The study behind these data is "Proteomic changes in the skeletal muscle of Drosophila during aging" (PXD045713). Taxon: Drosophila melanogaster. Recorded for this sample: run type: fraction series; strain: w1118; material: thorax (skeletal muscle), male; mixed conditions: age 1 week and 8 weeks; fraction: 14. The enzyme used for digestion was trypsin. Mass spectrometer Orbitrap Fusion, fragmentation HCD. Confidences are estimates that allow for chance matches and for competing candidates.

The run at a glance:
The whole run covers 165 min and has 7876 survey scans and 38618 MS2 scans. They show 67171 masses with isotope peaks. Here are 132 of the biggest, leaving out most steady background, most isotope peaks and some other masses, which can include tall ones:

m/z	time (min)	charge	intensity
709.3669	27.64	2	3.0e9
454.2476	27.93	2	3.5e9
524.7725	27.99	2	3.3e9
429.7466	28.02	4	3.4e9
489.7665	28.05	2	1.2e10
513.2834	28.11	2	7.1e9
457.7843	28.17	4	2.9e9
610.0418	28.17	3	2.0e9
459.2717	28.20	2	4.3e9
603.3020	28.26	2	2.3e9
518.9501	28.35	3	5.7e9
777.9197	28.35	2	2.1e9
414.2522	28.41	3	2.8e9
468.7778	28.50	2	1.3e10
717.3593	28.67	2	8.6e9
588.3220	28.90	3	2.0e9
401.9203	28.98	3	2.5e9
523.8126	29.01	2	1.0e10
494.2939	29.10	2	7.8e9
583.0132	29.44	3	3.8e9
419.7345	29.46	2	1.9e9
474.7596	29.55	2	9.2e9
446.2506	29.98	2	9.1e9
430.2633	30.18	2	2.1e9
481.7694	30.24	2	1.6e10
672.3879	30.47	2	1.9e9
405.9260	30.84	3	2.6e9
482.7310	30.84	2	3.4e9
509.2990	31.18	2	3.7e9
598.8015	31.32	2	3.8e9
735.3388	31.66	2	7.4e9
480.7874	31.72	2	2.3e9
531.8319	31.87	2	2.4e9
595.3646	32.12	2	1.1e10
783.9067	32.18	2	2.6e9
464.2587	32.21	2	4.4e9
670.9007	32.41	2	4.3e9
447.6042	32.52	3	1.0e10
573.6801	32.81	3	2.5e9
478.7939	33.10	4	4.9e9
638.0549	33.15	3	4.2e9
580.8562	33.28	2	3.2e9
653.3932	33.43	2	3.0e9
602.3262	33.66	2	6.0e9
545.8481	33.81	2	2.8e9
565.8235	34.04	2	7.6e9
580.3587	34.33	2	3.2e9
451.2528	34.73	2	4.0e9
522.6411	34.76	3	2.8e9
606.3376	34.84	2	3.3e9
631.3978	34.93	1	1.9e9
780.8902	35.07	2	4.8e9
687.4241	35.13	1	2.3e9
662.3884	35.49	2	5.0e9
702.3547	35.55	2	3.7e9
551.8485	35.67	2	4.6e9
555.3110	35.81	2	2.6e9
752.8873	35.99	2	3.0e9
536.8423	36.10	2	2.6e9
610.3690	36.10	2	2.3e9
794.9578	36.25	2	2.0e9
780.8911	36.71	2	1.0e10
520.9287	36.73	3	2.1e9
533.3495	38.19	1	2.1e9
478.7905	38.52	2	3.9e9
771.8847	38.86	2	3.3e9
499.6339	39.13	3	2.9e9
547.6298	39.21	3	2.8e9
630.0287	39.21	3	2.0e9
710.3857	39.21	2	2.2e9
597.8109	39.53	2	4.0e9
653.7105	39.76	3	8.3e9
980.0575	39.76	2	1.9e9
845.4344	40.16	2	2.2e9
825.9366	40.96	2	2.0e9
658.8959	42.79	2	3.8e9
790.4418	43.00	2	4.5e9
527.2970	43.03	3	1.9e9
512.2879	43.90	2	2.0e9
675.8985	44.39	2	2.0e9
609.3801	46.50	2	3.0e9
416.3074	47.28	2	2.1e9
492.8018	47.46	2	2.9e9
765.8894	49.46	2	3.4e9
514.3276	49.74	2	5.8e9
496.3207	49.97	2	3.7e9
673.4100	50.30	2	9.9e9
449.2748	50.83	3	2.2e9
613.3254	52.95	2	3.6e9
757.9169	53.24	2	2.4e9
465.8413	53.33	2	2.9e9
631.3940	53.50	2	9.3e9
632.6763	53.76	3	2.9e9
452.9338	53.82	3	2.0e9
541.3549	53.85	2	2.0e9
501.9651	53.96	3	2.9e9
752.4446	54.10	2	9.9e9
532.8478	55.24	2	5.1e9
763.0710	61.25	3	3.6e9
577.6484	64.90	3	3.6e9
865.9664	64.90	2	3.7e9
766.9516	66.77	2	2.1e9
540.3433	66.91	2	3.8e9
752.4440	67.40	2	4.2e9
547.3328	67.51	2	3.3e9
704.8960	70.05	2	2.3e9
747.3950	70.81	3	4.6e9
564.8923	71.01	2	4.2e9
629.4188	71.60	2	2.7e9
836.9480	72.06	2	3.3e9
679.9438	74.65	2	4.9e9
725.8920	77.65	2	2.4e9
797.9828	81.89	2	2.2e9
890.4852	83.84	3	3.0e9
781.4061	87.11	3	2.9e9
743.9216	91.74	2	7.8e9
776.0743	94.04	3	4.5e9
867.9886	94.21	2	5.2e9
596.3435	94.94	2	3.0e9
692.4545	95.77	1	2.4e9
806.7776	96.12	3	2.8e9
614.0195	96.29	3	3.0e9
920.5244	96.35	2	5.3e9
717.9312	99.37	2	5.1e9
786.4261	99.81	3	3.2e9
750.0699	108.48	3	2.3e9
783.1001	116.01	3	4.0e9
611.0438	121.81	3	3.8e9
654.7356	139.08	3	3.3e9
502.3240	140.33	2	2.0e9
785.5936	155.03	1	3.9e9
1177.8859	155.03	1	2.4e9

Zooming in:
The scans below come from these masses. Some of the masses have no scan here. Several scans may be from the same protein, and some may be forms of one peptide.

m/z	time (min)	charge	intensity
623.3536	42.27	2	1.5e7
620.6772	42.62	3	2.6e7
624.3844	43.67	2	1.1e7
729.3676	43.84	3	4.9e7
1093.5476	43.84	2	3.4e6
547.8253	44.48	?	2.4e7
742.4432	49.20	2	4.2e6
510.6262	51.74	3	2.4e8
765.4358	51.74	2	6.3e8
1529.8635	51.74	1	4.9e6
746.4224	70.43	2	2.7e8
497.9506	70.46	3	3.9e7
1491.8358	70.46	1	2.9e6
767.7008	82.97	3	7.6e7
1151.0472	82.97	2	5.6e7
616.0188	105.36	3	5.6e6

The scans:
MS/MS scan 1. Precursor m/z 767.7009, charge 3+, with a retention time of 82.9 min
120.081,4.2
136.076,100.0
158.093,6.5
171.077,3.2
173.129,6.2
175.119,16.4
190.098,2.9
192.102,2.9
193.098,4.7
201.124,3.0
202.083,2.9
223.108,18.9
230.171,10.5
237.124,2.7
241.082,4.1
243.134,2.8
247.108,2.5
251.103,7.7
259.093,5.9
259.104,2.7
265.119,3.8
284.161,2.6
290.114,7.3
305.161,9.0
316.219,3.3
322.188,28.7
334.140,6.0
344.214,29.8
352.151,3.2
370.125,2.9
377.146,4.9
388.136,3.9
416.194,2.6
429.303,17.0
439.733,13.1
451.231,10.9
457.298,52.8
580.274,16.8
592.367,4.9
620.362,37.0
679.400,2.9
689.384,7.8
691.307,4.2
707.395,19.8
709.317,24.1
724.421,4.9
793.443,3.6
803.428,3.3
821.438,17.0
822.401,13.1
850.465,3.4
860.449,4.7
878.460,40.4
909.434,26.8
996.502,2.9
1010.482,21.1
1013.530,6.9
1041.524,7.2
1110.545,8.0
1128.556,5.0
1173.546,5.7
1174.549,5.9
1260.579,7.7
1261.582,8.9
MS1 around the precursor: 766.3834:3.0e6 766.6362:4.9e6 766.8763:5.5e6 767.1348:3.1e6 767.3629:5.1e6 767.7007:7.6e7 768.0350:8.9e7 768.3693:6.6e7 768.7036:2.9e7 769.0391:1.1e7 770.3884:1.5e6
Top candidate: [TMT6plex]-NIYSNGYSYTSIEEEFR - 0.99
From: Titin (sls, Q9I7U4)
Explained peaks:
imm. F 120.081
imm. Y 136.076
y1-NH3 158.093
internal-SI-CO 173.129
y1 175.119
internal-SI 201.124
internal-SN 202.083
internal-YS-CO 223.108
intact tag 230.171
internal-YT-CO 237.124
internal-EE-H2O 241.082
internal-IE 243.134
internal-YT-H2O 247.108
internal-YS 251.103
internal-EE 259.093
internal-SNG 259.104
internal-YT 265.119
y2-NH3 305.161
a1 316.219
y2 322.188
internal-SYT-H2O 334.140
b1 344.214
internal-SYT 352.151
internal-EEE-H2O 370.125
internal-EEE 388.136
a2 429.303
y3 451.231
b2 457.298
y4 580.274
a3 592.367
b3 620.362
a4 679.400
b4-H2O 689.384
y5-H2O 691.307
b4 707.395
y5 709.317
a5 793.443
b5-H2O 803.428
b5 821.438
y6 822.401
a6 850.465
b6-H2O 860.449
b6 878.460
y7 909.434
y8 1010.482
a7 1013.530
b7 1041.524
b8-H2O 1110.545
b8 1128.556
y9 1173.546
y9 M+1 1174.549
y10 1260.579
y10 M+1 1261.582

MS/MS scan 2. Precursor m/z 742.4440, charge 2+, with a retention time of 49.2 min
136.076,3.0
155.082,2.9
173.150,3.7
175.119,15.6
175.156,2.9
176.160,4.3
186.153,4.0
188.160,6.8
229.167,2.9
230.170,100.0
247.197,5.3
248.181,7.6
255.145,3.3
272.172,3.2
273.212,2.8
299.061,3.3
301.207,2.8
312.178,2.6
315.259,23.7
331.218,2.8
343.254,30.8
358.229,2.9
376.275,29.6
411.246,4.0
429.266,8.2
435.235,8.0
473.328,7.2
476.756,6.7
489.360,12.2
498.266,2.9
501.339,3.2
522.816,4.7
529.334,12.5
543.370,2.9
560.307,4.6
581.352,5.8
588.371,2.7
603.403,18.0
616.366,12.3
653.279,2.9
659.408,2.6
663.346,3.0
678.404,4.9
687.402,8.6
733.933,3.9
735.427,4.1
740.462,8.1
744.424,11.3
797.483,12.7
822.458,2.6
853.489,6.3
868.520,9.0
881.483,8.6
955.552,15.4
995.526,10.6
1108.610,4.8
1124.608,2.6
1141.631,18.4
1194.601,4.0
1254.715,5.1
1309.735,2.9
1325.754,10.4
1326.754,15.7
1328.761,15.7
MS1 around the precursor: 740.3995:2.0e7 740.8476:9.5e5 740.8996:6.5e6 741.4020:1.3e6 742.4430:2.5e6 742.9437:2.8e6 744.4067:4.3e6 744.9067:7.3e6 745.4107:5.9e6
Top candidate: [TMT6plex]-IWSAGHNLK[TMT6plex] - 0.99
From: Enoyl-CoA hydratase domain-containing protein 3, mitochondrial (Dmel\CG6984, Q7K1C3)
Explained peaks:
intact tag 230.170
a1 315.259
b1 343.254
y1 376.275
y2 489.360
b7++ 498.266
a2 501.339
b2 529.334
a3 588.371
y3 603.403
b3 616.366
a4 659.408
b4 687.402
precursor-NH3++ 733.933
y4 740.462
b5 744.424
y5 797.483
a6 853.489
y6 868.520
b6 881.483
y7 955.552
b7 995.526
b8 1108.610
y8-NH3 1124.608
y8 1141.631

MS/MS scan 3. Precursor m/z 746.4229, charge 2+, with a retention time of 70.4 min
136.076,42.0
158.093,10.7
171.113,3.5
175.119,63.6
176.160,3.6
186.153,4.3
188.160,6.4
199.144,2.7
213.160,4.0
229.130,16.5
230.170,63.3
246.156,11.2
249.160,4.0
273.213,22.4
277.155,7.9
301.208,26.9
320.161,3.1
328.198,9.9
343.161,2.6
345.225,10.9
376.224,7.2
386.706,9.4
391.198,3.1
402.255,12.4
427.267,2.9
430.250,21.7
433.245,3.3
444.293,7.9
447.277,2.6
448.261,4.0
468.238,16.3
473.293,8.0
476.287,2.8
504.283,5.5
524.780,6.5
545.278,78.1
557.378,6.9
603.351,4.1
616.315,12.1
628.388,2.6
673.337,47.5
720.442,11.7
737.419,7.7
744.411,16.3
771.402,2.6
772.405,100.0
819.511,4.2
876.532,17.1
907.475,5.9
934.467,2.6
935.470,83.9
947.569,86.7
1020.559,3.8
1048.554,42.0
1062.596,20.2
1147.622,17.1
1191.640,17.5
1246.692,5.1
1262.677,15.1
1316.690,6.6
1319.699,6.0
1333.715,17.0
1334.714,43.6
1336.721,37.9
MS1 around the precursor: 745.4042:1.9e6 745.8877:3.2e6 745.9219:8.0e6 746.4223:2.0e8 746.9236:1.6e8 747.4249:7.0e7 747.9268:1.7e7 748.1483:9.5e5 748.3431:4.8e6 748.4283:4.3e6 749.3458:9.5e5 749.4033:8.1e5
Top candidate: [TMT6plex]-AEDAGVYLVVAR - 0.99
From: Titin (sls, Q9I7U4)
Explained peaks:
imm. Y 136.076
y1-NH3 158.093
internal-VA 171.113
y1 175.119
internal-VV 199.144
internal-LV 213.160
y2-NH3 229.130
intact tag 230.170
y2 246.156
internal-YL-CO 249.160
a1 273.213
internal-YL 277.155
b1 301.208
internal-GVY 320.161
y3-NH3 328.198
internal-DAGV 343.161
y3 345.225
internal-VYL 376.224
internal-AGVY 391.198
a2 402.255
y4-NH3 427.267
b2 430.250
internal-GVYL 433.245
y4 444.293
b3 545.278
y5 557.378
b4 616.315
b5 673.337
y6 720.442
precursor-H2O++ 737.419
a6 744.411
b6 772.405
y7 819.511
y8 876.532
a7 907.475
b7 935.470
y9 947.569
a8 1020.559
b8 1048.554
y10 1062.596
b9 1147.622
y11 1191.640
b10 1246.692

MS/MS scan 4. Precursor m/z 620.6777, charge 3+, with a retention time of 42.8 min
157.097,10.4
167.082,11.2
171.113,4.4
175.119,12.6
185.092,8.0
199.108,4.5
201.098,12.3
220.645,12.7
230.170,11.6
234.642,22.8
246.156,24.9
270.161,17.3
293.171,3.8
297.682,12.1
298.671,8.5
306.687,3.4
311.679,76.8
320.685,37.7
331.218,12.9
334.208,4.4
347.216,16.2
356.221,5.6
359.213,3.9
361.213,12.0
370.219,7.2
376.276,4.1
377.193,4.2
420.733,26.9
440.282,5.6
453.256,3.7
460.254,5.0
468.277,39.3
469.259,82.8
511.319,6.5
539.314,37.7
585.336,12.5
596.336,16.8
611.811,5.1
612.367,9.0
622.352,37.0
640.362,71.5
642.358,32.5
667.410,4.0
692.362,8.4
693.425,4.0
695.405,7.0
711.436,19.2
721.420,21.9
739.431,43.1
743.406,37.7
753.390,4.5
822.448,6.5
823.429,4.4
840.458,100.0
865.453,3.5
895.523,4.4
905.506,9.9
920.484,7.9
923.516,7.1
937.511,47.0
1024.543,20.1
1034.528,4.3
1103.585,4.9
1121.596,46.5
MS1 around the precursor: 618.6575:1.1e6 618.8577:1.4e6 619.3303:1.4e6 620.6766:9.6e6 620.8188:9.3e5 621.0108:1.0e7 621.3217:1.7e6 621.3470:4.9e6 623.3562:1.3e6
Top candidate: [TMT6plex]-THATVPSPPTGPLEAR - 0.99
From: a variant or close relative of Titin (sls, Q9I7U4)
Explained peaks:
internal-PS-CO 157.097
internal-PS-H2O 167.082
internal-PT-CO 171.113
y1 175.119
internal-PS 185.092
internal-PT 199.108
intact tag 230.170
b2++ 234.642
y2 246.156
b3++ 270.161
y5++ 293.171
b4-H2O++ 311.679
b4++ 320.685
b1 331.218
b5-H2O++ 361.213
b5++ 370.219
y8++ 420.733
a2 440.282
b7-H2O++ 453.256
y9-H2O++ 460.254
b2 468.277
y9++ 469.259
a3 511.319
b3 539.314
y5 585.336
a4 612.367
b4-H2O 622.352
b4 640.362
y6 642.358
a5 711.436
b5-H2O 721.420
b5 739.431
y7 743.406
y8-H2O 822.448
y8-NH3 823.429
y8 840.458
a7 895.523
b7-H2O 905.506
y9-NH3 920.484
b7 923.516
y9 937.511
y10 1024.543
y11-H2O 1103.585
y11 1121.596

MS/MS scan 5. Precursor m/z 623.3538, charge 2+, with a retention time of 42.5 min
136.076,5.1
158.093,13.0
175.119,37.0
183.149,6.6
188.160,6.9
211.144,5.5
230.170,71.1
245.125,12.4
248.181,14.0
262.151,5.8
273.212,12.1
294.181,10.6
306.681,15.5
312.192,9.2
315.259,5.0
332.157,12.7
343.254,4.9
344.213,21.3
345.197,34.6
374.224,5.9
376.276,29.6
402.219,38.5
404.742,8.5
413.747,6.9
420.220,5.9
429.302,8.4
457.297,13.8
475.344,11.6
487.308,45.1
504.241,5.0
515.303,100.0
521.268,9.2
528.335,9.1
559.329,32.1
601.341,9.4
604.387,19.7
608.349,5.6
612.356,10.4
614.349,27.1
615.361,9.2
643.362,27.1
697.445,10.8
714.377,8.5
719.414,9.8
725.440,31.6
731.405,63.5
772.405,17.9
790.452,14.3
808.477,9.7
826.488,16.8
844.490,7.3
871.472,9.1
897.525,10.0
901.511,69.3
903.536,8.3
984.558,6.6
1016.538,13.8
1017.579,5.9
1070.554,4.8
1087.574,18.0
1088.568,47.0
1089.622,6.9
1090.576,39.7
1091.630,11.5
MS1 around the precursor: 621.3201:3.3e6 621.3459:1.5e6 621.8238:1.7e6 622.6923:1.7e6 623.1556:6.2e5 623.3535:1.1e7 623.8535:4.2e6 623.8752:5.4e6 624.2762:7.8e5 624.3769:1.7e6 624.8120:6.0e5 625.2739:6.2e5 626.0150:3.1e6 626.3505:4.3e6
Top candidate: [TMT6plex]-DGLPITASSR - 0.99
From: Titin (sls, Q9I7U4)
Explained peaks:
y1-NH3 158.093
y1 175.119
internal-LP-CO 183.149
internal-LP 211.144
intact tag 230.170
y2-NH3 245.125
y2 262.151
internal-PIT-H2O 294.181
internal-PIT 312.192
y3-NH3 332.157
b1 345.197
a2 374.224
b2 402.219
y8-H2O++ 413.747
y4 420.220
a3 487.308
y5-NH3 504.241
b3 515.303
y5 521.268
b4 612.356
precursor-H2O++ 614.349
a5 697.445
y7-NH3 714.377
b5 725.440
y7 731.405
b6-H2O 808.477
b6 826.488
y8 844.490
b7 897.525
y9 901.511
b8 984.558

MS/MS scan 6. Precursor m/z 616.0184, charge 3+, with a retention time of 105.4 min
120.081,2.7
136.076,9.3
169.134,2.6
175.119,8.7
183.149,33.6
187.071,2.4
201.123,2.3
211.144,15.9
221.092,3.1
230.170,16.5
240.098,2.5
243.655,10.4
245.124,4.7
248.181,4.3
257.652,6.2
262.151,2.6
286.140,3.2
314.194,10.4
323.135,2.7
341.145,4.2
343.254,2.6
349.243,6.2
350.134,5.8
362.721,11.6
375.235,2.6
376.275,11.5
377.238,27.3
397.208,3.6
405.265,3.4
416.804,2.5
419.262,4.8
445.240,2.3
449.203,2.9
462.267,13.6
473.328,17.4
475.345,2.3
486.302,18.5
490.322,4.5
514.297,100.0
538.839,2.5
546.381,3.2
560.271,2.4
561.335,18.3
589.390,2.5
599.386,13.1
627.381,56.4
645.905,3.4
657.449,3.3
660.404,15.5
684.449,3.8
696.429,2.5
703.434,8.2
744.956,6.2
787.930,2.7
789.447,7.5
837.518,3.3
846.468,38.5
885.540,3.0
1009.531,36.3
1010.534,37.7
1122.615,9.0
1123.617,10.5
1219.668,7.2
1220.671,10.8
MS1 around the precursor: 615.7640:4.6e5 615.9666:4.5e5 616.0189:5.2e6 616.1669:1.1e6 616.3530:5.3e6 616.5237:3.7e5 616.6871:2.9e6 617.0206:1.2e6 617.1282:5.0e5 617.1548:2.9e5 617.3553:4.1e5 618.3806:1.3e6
Top candidate: [TMT6plex]-FHIPLYGEVVSLSR - 0.99
From: Autophagy-related protein 9 (Atg9, A0A0B4KF86)
Explained peaks:
imm. F 120.081
imm. Y 136.076
y1 175.119
internal-IP-CO 183.149
internal-GE 187.071
internal-SL 201.123
internal-IP 211.144
internal-YG 221.092
intact tag 230.170
y2-NH3 245.124
b2++ 257.652
y2 262.151
internal-GEV 286.140
b3++ 314.194
a1 349.243
internal-YGE 350.134
b4++ 362.721
y3 375.235
b1 377.238
b5++ 419.262
y4-NH3 445.240
internal-YGEV 449.203
y4 462.267
a2 486.302
b2 514.297
internal-PLYGE 560.271
y5 561.335
a3 599.386
b3 627.381
y6 660.404
y7 789.447
b5 837.518
y8 846.468
y9 1009.531
y9 M+1 1010.534
y10 1122.615
y10 M+1 1123.617
y11 1219.668
y11 M+1 1220.671

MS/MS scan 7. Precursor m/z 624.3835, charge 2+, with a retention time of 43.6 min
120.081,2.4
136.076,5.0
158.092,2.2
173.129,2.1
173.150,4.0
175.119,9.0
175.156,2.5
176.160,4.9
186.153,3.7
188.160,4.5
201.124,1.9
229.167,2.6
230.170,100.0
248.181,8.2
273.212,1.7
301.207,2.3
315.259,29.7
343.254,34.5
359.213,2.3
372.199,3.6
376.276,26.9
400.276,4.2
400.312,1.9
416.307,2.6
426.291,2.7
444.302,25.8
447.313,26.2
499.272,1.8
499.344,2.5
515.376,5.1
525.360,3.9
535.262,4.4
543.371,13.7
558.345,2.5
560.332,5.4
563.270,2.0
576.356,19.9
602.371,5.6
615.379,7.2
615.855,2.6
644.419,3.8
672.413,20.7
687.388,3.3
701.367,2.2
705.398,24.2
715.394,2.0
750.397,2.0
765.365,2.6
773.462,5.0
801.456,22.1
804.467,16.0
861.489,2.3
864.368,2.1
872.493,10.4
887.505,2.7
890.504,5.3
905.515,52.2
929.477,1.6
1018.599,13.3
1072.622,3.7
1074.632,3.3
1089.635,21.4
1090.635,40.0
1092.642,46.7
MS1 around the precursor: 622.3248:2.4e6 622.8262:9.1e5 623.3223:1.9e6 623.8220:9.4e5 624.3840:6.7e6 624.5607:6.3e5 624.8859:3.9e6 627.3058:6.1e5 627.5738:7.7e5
Top candidate: [TMT6plex]-ITVEEAK[TMT6plex] - 0.99
From: a variant or close relative of Titin (sls, Q9I7U4)
Explained peaks:
internal-TV-CO 173.129
internal-TV 201.124
intact tag 230.170
a1 315.259
b1 343.254
y1 376.276
a2 416.307
b2-H2O 426.291
b2 444.302
y2 447.313
a3 515.376
b3-H2O 525.360
b3 543.371
y3-H2O 558.345
y3 576.356
precursor-H2O++ 615.379
a4 644.419
b4 672.413
y4-H2O 687.388
y4 705.398
a5 773.462
b5 801.456
y5 804.467
b6 872.493
y6-H2O 887.505
y6 905.515

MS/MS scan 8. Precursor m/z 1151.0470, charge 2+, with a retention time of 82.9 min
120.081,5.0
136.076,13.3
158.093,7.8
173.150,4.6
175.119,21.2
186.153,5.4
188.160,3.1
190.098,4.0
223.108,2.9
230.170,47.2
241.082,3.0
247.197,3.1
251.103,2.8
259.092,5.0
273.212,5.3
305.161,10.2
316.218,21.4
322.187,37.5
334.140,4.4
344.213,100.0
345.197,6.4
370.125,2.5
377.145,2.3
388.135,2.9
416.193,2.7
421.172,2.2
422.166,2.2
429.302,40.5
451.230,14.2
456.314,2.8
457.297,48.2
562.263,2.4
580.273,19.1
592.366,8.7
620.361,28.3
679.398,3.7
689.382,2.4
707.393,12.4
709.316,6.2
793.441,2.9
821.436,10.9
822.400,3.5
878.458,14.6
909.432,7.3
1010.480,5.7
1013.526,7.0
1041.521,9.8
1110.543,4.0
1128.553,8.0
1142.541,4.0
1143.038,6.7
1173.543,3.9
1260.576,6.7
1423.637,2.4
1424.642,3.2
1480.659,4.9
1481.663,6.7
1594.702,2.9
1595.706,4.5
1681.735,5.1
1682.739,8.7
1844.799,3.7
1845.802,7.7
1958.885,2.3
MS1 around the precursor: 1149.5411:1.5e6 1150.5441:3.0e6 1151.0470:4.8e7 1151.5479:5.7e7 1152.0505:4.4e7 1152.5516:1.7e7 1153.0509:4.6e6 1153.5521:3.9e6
Same neutral mass as scan 1, at another charge and at about the same time. The peaks in common include that scan's y3, y4, y5, y6, y7, y8, y9 and y10.
Top candidate: [TMT6plex]-NIYSNGYSYTSIEEEFR - 0.99
From: Titin (sls, Q9I7U4)
Explained peaks:
imm. F 120.081
imm. Y 136.076
y1-NH3 158.093
y1 175.119
internal-YS-CO 223.108
intact tag 230.170
internal-EE-H2O 241.082
internal-YS 251.103
internal-EE 259.092
y2-NH3 305.161
a1 316.218
y2 322.187
b1 344.213
internal-EEE-H2O 370.125
internal-EEE 388.135
internal-YSNG 422.166
a2 429.302
y3 451.230
b2 457.297
y4-H2O 562.263
y4 580.273
a3 592.366
b3 620.361
a4 679.398
b4-H2O 689.382
b4 707.393
y5 709.316
a5 793.441
b5 821.436
y6 822.400
b6 878.458
y7 909.432
y8 1010.480
a7 1013.526
b7 1041.521
b8-H2O 1110.543
b8 1128.553
precursor-NH3++ 1142.541
precursor-NH3++ M+1 1143.038
y9 1173.543
y10 1260.576
y11 1423.637
y11 M+1 1424.642
y12 1480.659
y12 M+1 1481.663
y13 1594.702
y13 M+1 1595.706
y14 1681.735
y14 M+1 1682.739
y15 1844.799
y15 M+1 1845.802

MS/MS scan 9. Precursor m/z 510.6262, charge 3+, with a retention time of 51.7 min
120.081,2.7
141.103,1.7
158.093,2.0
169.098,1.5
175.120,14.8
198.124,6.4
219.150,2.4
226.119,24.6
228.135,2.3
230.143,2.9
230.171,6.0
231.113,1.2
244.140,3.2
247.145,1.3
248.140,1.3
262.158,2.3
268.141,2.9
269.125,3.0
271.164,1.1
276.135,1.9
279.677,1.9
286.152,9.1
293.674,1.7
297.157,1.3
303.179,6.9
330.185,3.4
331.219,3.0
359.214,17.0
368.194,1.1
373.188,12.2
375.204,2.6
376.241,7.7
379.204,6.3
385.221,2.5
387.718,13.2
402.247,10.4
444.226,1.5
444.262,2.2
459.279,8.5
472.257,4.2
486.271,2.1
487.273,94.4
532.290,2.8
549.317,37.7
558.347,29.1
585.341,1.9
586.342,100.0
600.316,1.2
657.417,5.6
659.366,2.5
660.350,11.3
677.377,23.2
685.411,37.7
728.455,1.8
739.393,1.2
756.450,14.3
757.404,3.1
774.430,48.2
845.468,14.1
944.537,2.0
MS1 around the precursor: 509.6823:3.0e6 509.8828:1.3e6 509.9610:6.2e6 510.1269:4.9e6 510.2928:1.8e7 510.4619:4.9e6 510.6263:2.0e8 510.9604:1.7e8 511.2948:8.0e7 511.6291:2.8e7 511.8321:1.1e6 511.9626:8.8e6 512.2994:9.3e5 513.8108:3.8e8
Top candidate: [TMT6plex]-EQVVAPQFVQR - 0.99
From: Titin (sls, Q9I7U4)
Explained peaks:
imm. F 120.081
internal-AP-CO 141.103
y1-NH3 158.093
internal-AP 169.098
y1 175.120
internal-PQ-CO 198.124
internal-FV-CO 219.150
internal-PQ 226.119
internal-QV 228.135
intact tag 230.171
internal-FV 247.145
internal-QF-CO 248.140
internal-QF 276.135
y2-NH3 286.152
internal-APQ 297.157
y2 303.179
a1 331.219
b1 359.214
internal-PQF 373.188
internal-QFV 375.204
y6-NH3++ 379.204
y3-NH3 385.221
y6++ 387.718
y3 402.247
internal-APQF 444.226
a2 459.279
internal-PQFV 472.257
b2 487.273
y4-NH3 532.290
y4 549.317
a3 558.347
b3 586.342
internal-PQFVQ 600.316
a4 657.417
y5-NH3 660.350
y5 677.377
b4 685.411
a5 728.455
b5 756.450
y6-NH3 757.404
y6 774.430
y7 845.468
y8 944.537

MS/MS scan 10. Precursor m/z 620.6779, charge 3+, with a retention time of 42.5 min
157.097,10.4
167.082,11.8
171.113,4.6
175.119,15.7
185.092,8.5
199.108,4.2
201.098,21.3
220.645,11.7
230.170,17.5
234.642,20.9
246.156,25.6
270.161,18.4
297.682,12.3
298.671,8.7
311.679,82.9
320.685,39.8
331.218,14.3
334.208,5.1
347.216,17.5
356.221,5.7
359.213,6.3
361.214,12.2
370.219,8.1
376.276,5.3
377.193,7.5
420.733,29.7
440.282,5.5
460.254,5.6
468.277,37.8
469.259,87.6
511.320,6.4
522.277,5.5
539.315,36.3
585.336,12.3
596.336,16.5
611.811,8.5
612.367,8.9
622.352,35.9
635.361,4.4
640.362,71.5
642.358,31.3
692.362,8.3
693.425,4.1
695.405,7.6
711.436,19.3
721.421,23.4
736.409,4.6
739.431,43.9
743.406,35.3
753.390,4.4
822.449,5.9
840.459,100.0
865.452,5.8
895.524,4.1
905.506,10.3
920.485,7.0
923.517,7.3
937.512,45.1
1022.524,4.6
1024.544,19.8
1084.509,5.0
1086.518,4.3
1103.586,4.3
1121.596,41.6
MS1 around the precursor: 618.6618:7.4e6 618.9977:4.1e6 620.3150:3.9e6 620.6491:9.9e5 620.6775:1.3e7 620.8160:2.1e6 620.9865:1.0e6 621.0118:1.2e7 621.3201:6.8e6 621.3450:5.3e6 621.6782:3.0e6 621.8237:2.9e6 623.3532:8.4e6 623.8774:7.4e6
The same precursor as scan 4 and at about the same time. Shared peaks include scan 4's y6, y7, y8, y8++, y9, y9++, y10 and y11.
Top candidate: [TMT6plex]-THATVPSPPTGPLEAR - 0.99
From: a variant or close relative of Titin (sls, Q9I7U4)
Explained peaks:
internal-PS-CO 157.097
internal-PS-H2O 167.082
internal-PT-CO 171.113
y1 175.119
internal-PS 185.092
internal-PT 199.108
intact tag 230.170
b2++ 234.642
y2 246.156
b3++ 270.161
b4-H2O++ 311.679
b4++ 320.685
b1 331.218
b5-H2O++ 361.214
b5++ 370.219
y8++ 420.733
a2 440.282
y9-H2O++ 460.254
b2 468.277
y9++ 469.259
a3 511.320
b3 539.315
y5 585.336
a4 612.367
b4-H2O 622.352
b4 640.362
y6 642.358
a5 711.436
b5-H2O 721.421
b5 739.431
y7 743.406
y8-H2O 822.449
y8 840.459
a7 895.524
b7-H2O 905.506
y9-NH3 920.485
b7 923.517
y9 937.512
y10 1024.544
y11-H2O 1103.586
y11 1121.596

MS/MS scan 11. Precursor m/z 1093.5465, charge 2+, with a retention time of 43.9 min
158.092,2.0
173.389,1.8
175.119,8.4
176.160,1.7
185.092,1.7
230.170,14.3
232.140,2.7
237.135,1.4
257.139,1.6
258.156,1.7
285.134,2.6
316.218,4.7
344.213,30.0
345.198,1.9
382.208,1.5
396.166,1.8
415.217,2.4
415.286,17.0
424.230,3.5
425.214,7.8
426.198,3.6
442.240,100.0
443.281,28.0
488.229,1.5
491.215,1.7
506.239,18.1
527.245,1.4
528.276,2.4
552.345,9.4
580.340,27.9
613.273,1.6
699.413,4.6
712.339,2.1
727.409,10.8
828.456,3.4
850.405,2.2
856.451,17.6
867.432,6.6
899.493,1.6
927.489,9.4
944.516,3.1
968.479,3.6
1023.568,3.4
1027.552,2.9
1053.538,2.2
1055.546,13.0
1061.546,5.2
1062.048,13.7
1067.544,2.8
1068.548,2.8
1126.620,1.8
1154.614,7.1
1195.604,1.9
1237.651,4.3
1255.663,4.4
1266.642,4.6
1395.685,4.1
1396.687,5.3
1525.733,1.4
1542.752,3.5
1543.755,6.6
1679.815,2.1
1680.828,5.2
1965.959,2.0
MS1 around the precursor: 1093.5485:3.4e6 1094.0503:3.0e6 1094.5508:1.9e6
Top candidate: [TMT6plex]-NVHFEAQVTPVNDPSM[Oxidation]R - 0.99
From: Titin (sls, Q9I7U4)
Explained peaks:
y1-NH3 158.092
y1 175.119
internal-PS 185.092
intact tag 230.170
internal-VH 237.135
internal-HF-CO 257.139
y2-CH4SO 258.156
internal-HF 285.134
a1 316.218
b1 344.213
a2 415.286
internal-PVND 426.198
y4-CH4SO 442.240
b2 443.281
y4-H2O 488.229
y4 506.239
a3 552.345
b3 580.340
a4 699.413
b4 727.409
a5 828.456
b5 856.451
y8-CH4SO 867.432
a6 899.493
b6 927.489
y9-CH4SO 968.479
a7 1027.552
b7 1055.546
precursor-CH4SO++ 1061.546
y10-CH4SO 1067.544
y10-CH4SO M+1 1068.548
a8 1126.620
b8 1154.614
y11-CH4SO 1195.604
b9-H2O 1237.651
b9 1255.663
y12-CH4SO 1266.642
y13-CH4SO 1395.685
y13-CH4SO M+1 1396.687
y14-CH4SO 1542.752
y15-CH4SO 1679.815

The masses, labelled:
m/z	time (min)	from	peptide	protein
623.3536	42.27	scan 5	[TMT6plex]-DGLPITASSR	sls
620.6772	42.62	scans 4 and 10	[TMT6plex]-THATVPSPPTGPLEAR	a variant or close relative of sls
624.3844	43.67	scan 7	[TMT6plex]-ITVEEAK[TMT6plex]	a variant or close relative of sls
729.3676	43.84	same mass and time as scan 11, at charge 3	[TMT6plex]-NVHFEAQVTPVNDPSM[Oxidation]R	sls
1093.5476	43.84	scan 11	[TMT6plex]-NVHFEAQVTPVNDPSM[Oxidation]R	sls
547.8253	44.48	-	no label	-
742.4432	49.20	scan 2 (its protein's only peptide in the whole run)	[TMT6plex]-IWSAGHNLK[TMT6plex]	Enoyl-CoA hydratase domain-containing protein 3, mitochondrial (Q7K1C3) (rests on one peptide)
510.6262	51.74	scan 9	[TMT6plex]-EQVVAPQFVQR	sls
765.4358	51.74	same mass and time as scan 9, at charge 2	[TMT6plex]-EQVVAPQFVQR	sls
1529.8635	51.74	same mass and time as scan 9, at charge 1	[TMT6plex]-EQVVAPQFVQR	sls
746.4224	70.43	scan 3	[TMT6plex]-AEDAGVYLVVAR	sls
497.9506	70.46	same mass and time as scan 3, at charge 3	[TMT6plex]-AEDAGVYLVVAR	sls
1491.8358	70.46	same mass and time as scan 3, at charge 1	[TMT6plex]-AEDAGVYLVVAR	sls
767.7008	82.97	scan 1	[TMT6plex]-NIYSNGYSYTSIEEEFR	sls
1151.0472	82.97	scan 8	[TMT6plex]-NIYSNGYSYTSIEEEFR	sls
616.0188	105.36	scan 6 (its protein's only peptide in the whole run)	[TMT6plex]-FHIPLYGEVVSLSR	Atg9 (rests on one peptide)

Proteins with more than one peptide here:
- Scans 1, 3, 4, 5, 7, 8, 9, 10 and 11: 7 peptides of Titin (sls, Q9I7U4) or of its close relatives.